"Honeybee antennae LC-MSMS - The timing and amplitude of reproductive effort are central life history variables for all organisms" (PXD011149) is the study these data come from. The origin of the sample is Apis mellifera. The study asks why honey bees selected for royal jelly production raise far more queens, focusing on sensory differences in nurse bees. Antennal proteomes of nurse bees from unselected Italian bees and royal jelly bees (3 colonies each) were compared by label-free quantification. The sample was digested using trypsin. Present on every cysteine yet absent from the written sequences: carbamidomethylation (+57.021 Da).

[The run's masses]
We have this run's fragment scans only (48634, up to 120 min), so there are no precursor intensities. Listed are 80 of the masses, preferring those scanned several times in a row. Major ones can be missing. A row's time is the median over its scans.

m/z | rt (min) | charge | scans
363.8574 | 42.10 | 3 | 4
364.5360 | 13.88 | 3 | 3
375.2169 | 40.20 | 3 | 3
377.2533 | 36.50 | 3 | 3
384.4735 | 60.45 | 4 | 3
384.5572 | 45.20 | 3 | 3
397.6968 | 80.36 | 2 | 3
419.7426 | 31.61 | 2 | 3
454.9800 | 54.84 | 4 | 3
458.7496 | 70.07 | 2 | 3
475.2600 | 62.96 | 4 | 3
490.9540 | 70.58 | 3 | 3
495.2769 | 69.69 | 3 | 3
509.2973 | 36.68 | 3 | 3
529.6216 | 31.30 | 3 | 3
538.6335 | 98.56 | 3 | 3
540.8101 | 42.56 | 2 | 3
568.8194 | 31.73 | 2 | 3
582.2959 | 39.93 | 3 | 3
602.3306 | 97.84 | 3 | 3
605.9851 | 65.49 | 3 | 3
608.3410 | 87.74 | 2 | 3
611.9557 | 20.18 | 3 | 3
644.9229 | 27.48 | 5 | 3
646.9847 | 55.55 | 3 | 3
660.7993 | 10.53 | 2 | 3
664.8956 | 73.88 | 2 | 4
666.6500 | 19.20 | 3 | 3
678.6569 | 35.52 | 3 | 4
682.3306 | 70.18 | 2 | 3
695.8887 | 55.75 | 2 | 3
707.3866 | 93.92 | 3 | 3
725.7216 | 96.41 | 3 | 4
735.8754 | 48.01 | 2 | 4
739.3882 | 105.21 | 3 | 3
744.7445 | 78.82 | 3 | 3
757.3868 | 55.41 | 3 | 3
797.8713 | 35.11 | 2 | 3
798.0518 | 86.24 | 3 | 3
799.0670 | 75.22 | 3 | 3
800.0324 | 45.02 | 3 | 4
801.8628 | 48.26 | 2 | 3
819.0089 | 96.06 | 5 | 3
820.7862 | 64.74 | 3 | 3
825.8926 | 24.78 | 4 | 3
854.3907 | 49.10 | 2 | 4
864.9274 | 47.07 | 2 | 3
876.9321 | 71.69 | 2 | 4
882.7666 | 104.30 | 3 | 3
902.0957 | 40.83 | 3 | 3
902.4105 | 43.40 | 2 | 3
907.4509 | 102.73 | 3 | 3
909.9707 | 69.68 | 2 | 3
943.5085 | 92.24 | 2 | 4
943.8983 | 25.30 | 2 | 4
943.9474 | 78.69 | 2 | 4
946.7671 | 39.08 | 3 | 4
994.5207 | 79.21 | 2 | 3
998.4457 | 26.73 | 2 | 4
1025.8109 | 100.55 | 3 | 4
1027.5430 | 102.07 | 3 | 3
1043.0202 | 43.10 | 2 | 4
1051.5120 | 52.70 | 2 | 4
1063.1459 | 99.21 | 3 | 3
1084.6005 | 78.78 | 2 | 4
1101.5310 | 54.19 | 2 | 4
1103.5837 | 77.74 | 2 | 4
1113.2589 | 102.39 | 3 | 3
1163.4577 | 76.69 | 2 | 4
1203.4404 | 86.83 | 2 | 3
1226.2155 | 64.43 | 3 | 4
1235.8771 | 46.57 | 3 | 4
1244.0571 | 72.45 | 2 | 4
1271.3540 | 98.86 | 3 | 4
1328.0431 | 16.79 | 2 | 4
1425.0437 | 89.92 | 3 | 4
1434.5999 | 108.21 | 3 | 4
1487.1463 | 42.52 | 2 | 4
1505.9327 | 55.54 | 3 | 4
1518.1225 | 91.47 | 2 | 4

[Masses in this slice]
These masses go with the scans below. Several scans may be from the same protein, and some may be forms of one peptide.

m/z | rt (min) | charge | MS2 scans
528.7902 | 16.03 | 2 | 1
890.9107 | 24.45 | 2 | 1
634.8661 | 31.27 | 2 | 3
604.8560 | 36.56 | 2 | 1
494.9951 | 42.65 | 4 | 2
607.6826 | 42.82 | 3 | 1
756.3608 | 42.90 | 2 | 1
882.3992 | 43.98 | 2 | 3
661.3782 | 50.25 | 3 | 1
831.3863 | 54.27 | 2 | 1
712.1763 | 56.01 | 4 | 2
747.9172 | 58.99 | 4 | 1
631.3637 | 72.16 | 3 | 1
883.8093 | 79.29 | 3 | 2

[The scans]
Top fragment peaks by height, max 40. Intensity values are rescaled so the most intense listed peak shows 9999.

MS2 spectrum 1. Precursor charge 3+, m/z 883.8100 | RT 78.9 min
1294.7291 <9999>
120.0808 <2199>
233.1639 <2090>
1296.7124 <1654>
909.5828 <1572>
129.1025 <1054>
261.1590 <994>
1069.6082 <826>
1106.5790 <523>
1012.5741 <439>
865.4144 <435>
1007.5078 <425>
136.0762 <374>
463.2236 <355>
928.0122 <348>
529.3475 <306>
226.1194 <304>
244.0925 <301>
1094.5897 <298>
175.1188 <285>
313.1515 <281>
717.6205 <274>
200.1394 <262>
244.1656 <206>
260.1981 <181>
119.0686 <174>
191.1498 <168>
Assignments: 175.1188 y1 +R, 529.3475 y5, 909.5828 y9, 1069.6082 y10 +C, 1294.7291 y12 +PQ, 1012.5741 y20++, 261.1590 b2 +FL, 463.2236 b4 +SD, 233.1639 a2, 200.1394 internal AK, 226.1194 internal PQ, 120.0808 immonium F, 136.0762 immonium Y
Best candidate: FLSDYGLTSATAKPQCPALVGLAIR (highly likely, 90%)
From: Elongin-B (551511, A0A7M7TFQ0)

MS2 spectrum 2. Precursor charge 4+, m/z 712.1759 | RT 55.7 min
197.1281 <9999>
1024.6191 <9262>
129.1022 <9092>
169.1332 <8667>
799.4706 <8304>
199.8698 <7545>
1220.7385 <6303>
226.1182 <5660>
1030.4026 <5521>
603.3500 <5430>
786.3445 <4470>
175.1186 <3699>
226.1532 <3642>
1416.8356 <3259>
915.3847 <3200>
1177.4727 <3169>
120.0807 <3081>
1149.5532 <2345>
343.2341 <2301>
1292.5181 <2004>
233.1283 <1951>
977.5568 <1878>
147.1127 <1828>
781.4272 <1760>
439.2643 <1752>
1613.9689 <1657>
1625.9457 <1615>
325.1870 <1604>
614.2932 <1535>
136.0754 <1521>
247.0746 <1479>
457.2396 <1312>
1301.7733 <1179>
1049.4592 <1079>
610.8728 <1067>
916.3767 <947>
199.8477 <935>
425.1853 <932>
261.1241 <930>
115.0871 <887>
Assignments: 147.1127 y1 +K, 343.2341 y3 +PV, 603.3500 y5 +PY, 799.4706 y7 +PV, 1024.6191 y9 +PK, 1220.7385 y11 +PV, 610.8728 y11++, 197.1281 b2 +VP, 781.4272 b7, 1625.9457 b15, 129.1022 y1-H2O, 169.1332 a2, 226.1182 internal PQ, 226.1532 internal KP, 233.1283 internal PY-CO, 261.1241 internal PY, 325.1870 internal VPQ, 136.0754 immonium Y
Best candidate: VPVPQPYPVQKPVPVPVPKPVPYPVK (highly likely, 90%)
From: a variant or close relative of Tetra-peptide repeat homeobox protein 1 (100576418, A0A7M7GRS2)

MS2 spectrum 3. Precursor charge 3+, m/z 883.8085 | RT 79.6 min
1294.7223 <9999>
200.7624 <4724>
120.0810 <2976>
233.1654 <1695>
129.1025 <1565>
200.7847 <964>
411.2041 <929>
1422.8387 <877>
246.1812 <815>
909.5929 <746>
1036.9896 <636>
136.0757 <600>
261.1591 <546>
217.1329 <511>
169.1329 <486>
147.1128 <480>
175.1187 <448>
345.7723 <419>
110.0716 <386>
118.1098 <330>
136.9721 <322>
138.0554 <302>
Same precursor as scan 1. Shared peaks include that scan's b2, y1, y9 and y12.
Assignments: 175.1187 y1 +R, 909.5929 y9, 1294.7223 y12 +PQC, 1422.8387 y13 +K, 261.1591 b2 +FL, 233.1654 a2, 120.0810 immonium F, 136.0757 immonium Y
Best candidate: FLSDYGLTSATAKPQCPALVGLAIR (about even, 60%)
From: Elongin-B (551511, A0A7M7TFQ0), if the peptide is right

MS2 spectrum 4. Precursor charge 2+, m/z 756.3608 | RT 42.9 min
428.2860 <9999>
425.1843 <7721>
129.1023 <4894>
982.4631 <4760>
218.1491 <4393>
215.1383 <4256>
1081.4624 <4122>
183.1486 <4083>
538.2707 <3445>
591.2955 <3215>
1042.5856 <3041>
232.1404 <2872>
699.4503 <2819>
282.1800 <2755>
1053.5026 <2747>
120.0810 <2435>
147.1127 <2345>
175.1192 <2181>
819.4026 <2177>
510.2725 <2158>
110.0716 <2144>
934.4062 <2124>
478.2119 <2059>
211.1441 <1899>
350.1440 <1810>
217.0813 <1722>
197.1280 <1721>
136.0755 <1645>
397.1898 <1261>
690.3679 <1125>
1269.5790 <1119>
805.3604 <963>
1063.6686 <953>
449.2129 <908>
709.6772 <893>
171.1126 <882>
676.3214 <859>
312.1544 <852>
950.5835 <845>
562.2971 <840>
Assignments: 147.1127 y1 +K, 478.2119 y4 +SDE, 591.2955 y5 +L, 690.3679 y6 +V, 819.4026 y7 +E, 982.4631 y8 +Y, 1053.5026 y9 +A, 1269.5790 y11 +SE, 129.1023 y1-H2O, 312.1544 b3-H2O, 215.1383 a2, 136.0755 immonium Y
Best candidate: EISEAYEVLSDEK (almost certain, 99%)
From: DnaJ homolog subfamily B member 6 isoform X2 (408966, A0A7M7GWN2)

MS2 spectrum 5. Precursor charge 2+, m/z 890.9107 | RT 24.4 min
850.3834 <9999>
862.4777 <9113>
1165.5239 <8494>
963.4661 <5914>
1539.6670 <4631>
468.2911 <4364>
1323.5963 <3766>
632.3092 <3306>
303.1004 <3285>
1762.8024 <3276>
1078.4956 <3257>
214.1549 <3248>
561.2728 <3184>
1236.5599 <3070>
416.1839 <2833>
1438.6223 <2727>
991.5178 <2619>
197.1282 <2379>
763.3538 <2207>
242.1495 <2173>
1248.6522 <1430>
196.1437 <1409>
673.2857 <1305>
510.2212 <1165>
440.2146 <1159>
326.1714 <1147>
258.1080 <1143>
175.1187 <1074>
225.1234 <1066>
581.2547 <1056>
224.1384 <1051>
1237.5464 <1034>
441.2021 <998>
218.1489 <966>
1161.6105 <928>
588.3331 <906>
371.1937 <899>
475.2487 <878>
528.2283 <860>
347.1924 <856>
Assignments: 175.1187 y1 +R, 561.2728 y5, 632.3092 y6 +A, 763.3538 y7 +M, 850.3834 y8 +S, 963.4661 y9 +I, 1078.4956 y10 +D, 1165.5239 y11 +S, 1236.5599 y12 +A, 1323.5963 y13 +S, 1438.6223 y14 +D, 1539.6670 y15 +T, 242.1495 b2 +QL, 224.1384 b2-H2O, 225.1234 b2-NH3, 326.1714 b3-NH3, 440.2146 b4-H2O, 441.2021 b4-NH3, 528.2283 b5-NH3, 214.1549 a2
Best candidate: QLTDSASDISMAGQNSR (almost certain, 99%)
From: DnaJ homolog subfamily B member 6 isoform X2 (408966, A0A7M7GWN2)
Probable second peptide in the scan: GNTEESGIEPPAEPPVR/2 at m/z 889.93, with 468.2911 y4, 862.4777 y8, 991.5178 y9, 1248.6522 y12

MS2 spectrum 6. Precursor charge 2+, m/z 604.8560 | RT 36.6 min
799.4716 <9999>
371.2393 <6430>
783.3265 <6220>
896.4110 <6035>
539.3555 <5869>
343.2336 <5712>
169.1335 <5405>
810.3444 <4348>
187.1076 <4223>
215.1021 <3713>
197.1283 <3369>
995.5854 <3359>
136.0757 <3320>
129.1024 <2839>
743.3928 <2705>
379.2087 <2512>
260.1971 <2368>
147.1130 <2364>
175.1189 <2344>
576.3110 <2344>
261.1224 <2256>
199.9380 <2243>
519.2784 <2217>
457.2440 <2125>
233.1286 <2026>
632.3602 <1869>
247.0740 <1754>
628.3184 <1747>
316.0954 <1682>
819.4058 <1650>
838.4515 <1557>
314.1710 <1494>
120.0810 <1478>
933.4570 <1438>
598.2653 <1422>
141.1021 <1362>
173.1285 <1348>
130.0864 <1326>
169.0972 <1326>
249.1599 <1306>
Assignments: 147.1130 y1 +K, 343.2336 y3 +PV, 539.3555 y5 +PV, 799.4716 y7 +PY, 995.5854 y9 +PV, 129.1024 y1-H2O, 130.0864 y1-NH3, 457.2440 internal PVPY, 136.0757 immonium Y
Best candidate: NVPVPYPVPVK (almost certain, 99%)
From: a variant or close relative of Tetra-peptide repeat homeobox protein 1 (100576418, A0A7M7GRS2)
Probable second peptide in the scan: DVVLSSDDFGR/2 at m/z 605.29, with 175.1189 y1, 215.1021 b2, 314.1710 b3, 379.2087 y3, 783.3265 y7, 896.4110 y8

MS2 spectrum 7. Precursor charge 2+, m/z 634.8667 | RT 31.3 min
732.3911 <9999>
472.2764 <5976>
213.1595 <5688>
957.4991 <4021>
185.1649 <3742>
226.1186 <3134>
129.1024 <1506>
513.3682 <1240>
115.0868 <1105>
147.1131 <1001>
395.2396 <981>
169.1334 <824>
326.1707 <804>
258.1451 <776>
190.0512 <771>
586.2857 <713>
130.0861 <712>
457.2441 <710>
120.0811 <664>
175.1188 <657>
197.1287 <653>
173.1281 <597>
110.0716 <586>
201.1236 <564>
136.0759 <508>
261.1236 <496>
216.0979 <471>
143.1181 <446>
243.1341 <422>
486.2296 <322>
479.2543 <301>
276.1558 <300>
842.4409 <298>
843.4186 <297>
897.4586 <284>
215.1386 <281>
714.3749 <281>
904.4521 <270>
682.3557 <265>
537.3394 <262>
Assignments: 147.1131 y1 +K, 276.1558 y2 +E, 472.2764 y4 +PV, 732.3911 y6 +PY, 957.4991 y8 +PQ, 479.2543 y8++, 213.1595 b2 +VL, 537.3394 b5 +VPQ, 129.1024 y1-H2O, 130.0861 y1-NH3, 258.1451 y2-H2O, 714.3749 y6-H2O, 842.4409 y7-H2O, 843.4186 y7-NH3, 185.1649 a2, 169.1334 internal VP-CO, 197.1287 internal VP, 226.1186 internal PQ, 261.1236 internal PY, 326.1707 internal PVE, 457.2441 internal PYPV, 586.2857 internal PYPVE, 682.3557 internal PQPYPV, 136.0759 immonium Y
Best candidate: VLVPQPYPVEK (almost certain, 99%)
From: Tetra-peptide repeat homeobox protein 1 (100576418, A0A7M7GRS2)

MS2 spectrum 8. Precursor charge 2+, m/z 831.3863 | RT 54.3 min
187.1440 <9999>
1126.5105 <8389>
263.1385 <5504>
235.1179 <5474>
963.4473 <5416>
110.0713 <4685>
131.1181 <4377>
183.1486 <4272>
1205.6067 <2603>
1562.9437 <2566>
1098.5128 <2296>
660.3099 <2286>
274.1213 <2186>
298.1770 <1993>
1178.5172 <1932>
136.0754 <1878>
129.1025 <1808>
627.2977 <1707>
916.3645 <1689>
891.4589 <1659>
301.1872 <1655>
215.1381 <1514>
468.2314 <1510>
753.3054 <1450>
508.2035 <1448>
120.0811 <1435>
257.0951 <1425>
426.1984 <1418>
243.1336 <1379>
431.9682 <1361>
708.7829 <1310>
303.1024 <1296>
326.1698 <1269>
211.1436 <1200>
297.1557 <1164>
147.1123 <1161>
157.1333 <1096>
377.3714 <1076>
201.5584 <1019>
Assignments: nothing assigned
Best candidate: no peptide assigned

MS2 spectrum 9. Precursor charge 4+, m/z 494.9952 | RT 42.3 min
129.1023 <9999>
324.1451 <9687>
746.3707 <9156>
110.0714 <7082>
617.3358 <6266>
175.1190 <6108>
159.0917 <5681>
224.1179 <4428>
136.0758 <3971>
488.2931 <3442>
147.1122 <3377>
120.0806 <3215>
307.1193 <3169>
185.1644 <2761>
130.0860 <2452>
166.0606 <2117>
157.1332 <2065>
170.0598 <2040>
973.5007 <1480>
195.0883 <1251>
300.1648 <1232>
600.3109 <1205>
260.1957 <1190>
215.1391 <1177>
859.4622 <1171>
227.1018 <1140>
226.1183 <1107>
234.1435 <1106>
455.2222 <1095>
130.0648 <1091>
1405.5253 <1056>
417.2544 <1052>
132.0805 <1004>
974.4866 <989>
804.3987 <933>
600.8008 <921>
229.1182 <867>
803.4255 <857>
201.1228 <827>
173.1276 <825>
Assignments: 175.1190 y1 +R, 417.2544 y3 +NK, 488.2931 y4 +A, 617.3358 y5 +E, 746.3707 y6 +E, 859.4622 y7 +L, 973.5007 y8 +N, 600.3109 y10++ +PE, 324.1451 b2 +WH, 300.1648 y5-H2O++, 227.1018 internal PE, 455.2222 internal PDKN, 110.0714 immonium H, 159.0917 immonium W
Best candidate: WHPDKNPENLEEANKR (almost certain, 99%)
From: DnaJ homolog subfamily B member 6 isoform X2 (408966, A0A7M7GWN2)

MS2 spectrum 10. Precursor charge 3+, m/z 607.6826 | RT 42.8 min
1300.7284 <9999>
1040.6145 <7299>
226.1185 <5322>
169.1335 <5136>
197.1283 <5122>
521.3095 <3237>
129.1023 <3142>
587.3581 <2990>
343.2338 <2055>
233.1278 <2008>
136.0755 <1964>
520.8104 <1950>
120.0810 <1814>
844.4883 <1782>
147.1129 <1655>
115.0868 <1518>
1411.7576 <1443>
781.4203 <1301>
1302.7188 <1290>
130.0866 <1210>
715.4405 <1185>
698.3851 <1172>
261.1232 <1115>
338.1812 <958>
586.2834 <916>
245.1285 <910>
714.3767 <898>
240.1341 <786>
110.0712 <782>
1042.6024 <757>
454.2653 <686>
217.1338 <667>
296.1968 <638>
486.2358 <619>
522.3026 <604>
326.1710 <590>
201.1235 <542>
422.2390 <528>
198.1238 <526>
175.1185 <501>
Assignments: 147.1129 y1 +K, 343.2338 y3 +PV, 587.3581 y5 +PF, 844.4883 y7 +EK, 1040.6145 y9 +PV, 520.8104 y9++, 1300.7284 y11 +PY, 197.1283 b2 +VP, 296.1968 b3 +V, 521.3095 b5 +PQ, 781.4203 b7 +PY, 129.1023 y1-H2O, 130.0866 y1-NH3, 1411.7576 y12-NH3, 169.1335 a2, 198.1238 internal PQ-CO, 217.1338 internal PF-CO, 226.1185 internal PQ, 233.1278 internal PY-CO, 245.1285 internal PF, 261.1232 internal PY, 326.1710 internal PVE, 422.2390 internal PVPQ, 454.2653 internal PVEK, 486.2358 internal PQPY, 586.2834 internal PYPVE, 698.3851 internal PVEKPF, 714.3767 internal PYPVEK, 120.0810 immonium F, 136.0755 immonium Y
Best candidate: VPVPQPYPVEKPFPVK (almost certain, 99%)
From: Tetra-peptide repeat homeobox protein 1 (100576418, A0A7M7GRS2)

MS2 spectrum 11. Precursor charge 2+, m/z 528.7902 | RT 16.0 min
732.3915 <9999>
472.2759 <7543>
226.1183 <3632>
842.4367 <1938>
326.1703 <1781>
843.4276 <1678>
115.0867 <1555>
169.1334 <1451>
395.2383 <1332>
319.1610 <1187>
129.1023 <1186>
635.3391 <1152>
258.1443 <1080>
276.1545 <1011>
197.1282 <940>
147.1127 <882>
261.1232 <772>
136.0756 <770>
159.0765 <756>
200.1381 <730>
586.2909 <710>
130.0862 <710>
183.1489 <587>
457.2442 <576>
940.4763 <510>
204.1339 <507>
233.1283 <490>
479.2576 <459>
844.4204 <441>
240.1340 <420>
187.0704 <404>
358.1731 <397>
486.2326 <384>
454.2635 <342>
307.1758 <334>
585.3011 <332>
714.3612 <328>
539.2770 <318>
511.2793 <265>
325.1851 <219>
Relative to scan 7, the neutral mass is about 212.15 Da lighter. Shared peaks include that scan's y1, y2, y4, y6 and y8++. Shifted by that mass: that scan's b5 to 325.1851 (b3 here).
Assignments: 147.1127 y1 +K, 276.1545 y2 +E, 472.2759 y4 +PV, 635.3391 y5 +Y, 732.3915 y6 +P, 479.2576 y8++ +PQ, 197.1282 b2 +VP, 325.1851 b3 +Q, 585.3011 b5 +PY, 129.1023 y1-H2O, 130.0862 y1-NH3, 258.1443 y2-H2O, 454.2635 y4-H2O, 842.4367 y7-H2O, 843.4276 y7-NH3, 940.4763 y8-NH3, 307.1758 b3-H2O, 169.1334 a2, 226.1183 internal PQ, 233.1283 internal PY-CO, 261.1232 internal PY, 326.1703 internal PVE, 358.1731 internal PYP, 457.2442 internal PYPV, 486.2326 internal PQPY, 136.0756 immonium Y
Best candidate: VPQPYPVEK (almost certain, 99%)
From: Tetra-peptide repeat homeobox protein 1 (100576418, A0A7M7GRS2)

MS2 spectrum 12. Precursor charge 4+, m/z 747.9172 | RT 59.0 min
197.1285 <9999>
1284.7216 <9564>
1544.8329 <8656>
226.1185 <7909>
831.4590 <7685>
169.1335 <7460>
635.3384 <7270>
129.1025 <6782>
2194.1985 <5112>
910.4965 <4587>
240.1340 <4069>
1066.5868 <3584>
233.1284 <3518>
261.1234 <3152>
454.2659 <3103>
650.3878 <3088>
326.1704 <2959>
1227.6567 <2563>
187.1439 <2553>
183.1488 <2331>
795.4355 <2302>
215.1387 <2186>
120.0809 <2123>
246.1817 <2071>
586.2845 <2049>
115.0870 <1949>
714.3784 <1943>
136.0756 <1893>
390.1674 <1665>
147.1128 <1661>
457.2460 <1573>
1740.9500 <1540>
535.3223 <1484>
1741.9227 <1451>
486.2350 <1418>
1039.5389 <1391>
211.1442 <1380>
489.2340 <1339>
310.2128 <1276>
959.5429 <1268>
Assignments: 147.1128 y1 +K, 246.1817 y2 +V, 635.3384 y5 +PYE, 831.4590 y7 +PV, 959.5429 y8 +K, 1284.7216 y11 +PVE, 1544.8329 y13 +PY, 1740.9500 y15 +PV, 2194.1985 y19, 1227.6567 y21++ +PY, 197.1285 b2 +VP, 310.2128 b3 +I, 535.3223 b5 +PQ, 795.4355 b7 +PY, 129.1025 y1-H2O, 169.1335 a2, 183.1488 internal PI-CO, 211.1442 internal PI, 226.1185 internal PQ, 233.1284 internal PY-CO, 261.1234 internal PY, 326.1704 internal PVE, 390.1674 internal PYE, 454.2659 internal PVEK, 457.2460 internal PYPV, 486.2350 internal PQPY, 489.2340 internal YPVE, 586.2845 internal PYPVE, 650.3878 internal PVEKPV, 714.3784 internal PYPVEK, 136.0756 immonium Y
Best candidate: VPIPQPYPVEKPVPYPVEKPVPYEVK (highly likely, 90%)
From: Tetra-peptide repeat homeobox protein 1 (100576418, A0A7M7GRS2)

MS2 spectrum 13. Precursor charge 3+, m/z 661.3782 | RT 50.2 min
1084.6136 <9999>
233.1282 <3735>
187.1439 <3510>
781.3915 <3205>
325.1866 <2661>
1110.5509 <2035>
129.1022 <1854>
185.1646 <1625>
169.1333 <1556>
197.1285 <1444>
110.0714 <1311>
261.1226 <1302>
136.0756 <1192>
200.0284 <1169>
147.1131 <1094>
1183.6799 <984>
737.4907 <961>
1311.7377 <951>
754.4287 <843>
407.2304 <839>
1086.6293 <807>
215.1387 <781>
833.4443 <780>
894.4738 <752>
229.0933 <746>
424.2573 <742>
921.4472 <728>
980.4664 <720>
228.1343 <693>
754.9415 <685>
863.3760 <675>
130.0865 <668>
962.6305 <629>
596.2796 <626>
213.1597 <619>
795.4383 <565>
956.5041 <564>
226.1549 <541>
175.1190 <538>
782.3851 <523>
Assignments: 147.1131 y1 +K, 407.2304 y3 +PY, 1084.6136 y9, 1183.6799 y10 +V, 1311.7377 y11 +Q, 754.4287 y13++ +PV, 215.1387 b2 +TI, 129.1022 y1-H2O, 130.0865 y1-NH3, 197.1285 b2-H2O, 187.1439 a2, 228.1343 internal VQ, 233.1282 internal PY-CO, 261.1226 internal PY, 325.1866 internal PVQ, 424.2573 internal PVQV, 136.0756 immonium Y
Best candidate: TIPYPVQVPVERPVPYK (highly likely, 90%)
From: a variant or close relative of Tetra-peptide repeat homeobox protein 1 (100576418, A0A7M7GRS2)

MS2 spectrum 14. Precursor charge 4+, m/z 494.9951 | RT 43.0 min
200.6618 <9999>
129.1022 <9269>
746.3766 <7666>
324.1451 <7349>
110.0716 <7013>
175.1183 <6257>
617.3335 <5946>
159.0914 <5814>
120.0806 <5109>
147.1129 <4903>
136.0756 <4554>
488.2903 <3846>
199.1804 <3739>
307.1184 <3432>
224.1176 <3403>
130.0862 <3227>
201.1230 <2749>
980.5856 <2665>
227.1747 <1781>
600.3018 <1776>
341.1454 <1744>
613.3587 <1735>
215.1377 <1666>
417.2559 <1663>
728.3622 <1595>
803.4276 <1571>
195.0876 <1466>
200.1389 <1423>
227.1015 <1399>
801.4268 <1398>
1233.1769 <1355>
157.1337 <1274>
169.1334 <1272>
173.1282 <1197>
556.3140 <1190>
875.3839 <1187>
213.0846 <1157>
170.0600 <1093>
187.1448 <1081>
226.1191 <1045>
Same precursor as scan 9. The peaks in common include scan 9's b2, y1, y3, y4, y5, y6 and y10++.
Assignments: 175.1183 y1 +R, 417.2559 y3 +NK, 488.2903 y4 +A, 617.3335 y5 +E, 746.3766 y6 +E, 600.3018 y10++, 324.1451 b2 +WH, 728.3622 y6-H2O, 341.1454 internal NPE, 110.0716 immonium H, 159.0914 immonium W
Best candidate: WHPDKNPENLEEANKR (highly likely, 90%)
From: DnaJ homolog subfamily B member 6 isoform X2 (408966, A0A7M7GWN2)

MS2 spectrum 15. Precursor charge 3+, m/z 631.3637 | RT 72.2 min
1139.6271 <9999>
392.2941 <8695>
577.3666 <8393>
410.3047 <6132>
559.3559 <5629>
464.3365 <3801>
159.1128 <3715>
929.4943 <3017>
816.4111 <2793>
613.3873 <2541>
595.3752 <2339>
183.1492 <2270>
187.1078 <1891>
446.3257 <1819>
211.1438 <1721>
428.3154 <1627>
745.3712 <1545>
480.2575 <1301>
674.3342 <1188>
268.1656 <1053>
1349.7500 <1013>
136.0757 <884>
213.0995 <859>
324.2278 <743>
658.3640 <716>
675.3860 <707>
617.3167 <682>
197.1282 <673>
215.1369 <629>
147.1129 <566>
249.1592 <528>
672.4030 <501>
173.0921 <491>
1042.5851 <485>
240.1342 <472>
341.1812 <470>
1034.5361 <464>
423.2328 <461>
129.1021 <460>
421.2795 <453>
Assignments: nothing assigned
Best candidate: none found

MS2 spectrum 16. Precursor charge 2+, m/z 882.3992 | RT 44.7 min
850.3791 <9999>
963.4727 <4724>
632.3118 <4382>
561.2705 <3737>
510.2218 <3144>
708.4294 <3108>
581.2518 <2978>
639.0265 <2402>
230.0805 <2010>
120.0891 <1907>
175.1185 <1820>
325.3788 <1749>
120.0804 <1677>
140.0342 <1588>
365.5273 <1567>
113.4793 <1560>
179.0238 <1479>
Relative to scan 5, this peptide measures about 17.02 Da lighter. Shared peaks include that scan's y1, y5, y6, y8 and y9.
Assignments: 175.1185 y1 +R, 561.2705 y5, 632.3118 y6 +A, 850.3791 y8 +SM, 963.4727 y9 +I, 510.2218 b5-H2O, 581.2518 b6-H2O
Best candidate: [-17.0265]-QLTDSASDISMAGQNSR (highly likely, 90%)
From: DnaJ homolog subfamily B member 6 isoform X2 (408966, A0A7M7GWN2)

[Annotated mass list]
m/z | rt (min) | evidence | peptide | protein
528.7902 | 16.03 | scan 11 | VPQPYPVEK | Tetra-peptide repeat homeobox protein 1 (A0A7M7GRS2)
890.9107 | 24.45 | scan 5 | QLTDSASDISMAGQNSR | DnaJ homolog subfamily B member 6 isoform X2 (A0A7M7GWN2)
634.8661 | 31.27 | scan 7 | VLVPQPYPVEK | Tetra-peptide repeat homeobox protein 1 (A0A7M7GRS2)
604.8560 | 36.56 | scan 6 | NVPVPYPVPVK | a variant or close relative of Tetra-peptide repeat homeobox protein 1 (A0A7M7GRS2)
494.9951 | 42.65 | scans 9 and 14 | WHPDKNPENLEEANKR | DnaJ homolog subfamily B member 6 isoform X2 (A0A7M7GWN2)
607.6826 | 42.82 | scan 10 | VPVPQPYPVEKPFPVK | Tetra-peptide repeat homeobox protein 1 (A0A7M7GRS2)
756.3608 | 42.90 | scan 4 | EISEAYEVLSDEK | DnaJ homolog subfamily B member 6 isoform X2 (A0A7M7GWN2)
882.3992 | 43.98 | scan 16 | [-17.0265]-QLTDSASDISMAGQNSR | DnaJ homolog subfamily B member 6 isoform X2 (A0A7M7GWN2)
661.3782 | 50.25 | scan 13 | TIPYPVQVPVERPVPYK | a variant or close relative of Tetra-peptide repeat homeobox protein 1 (A0A7M7GRS2)
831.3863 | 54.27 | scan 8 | not assigned | -
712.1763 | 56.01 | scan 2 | VPVPQPYPVQKPVPVPVPKPVPYPVK | a variant or close relative of Tetra-peptide repeat homeobox protein 1 (A0A7M7GRS2)
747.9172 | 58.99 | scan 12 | VPIPQPYPVEKPVPYPVEKPVPYEVK | Tetra-peptide repeat homeobox protein 1 (A0A7M7GRS2)
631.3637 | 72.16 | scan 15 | not assigned | -
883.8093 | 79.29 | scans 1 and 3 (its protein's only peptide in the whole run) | FLSDYGLTSATAKPQCPALVGLAIR | Elongin-B (A0A7M7TFQ0) (rests on one peptide)

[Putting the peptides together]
- Scans 2, 6, 7, 10, 11, 12 and 13: 7 peptides of Tetra-peptide repeat homeobox protein 1 (100576418, A0A7M7GRS2) or of its close relatives.
- Scans 4, 5, 9, 14 and 16: 3 peptides of DnaJ homolog subfamily B member 6 isoform X2 (408966, A0A7M7GWN2). These scans cover residues 30-45, 48-60 and 244-260 of its 290 residues.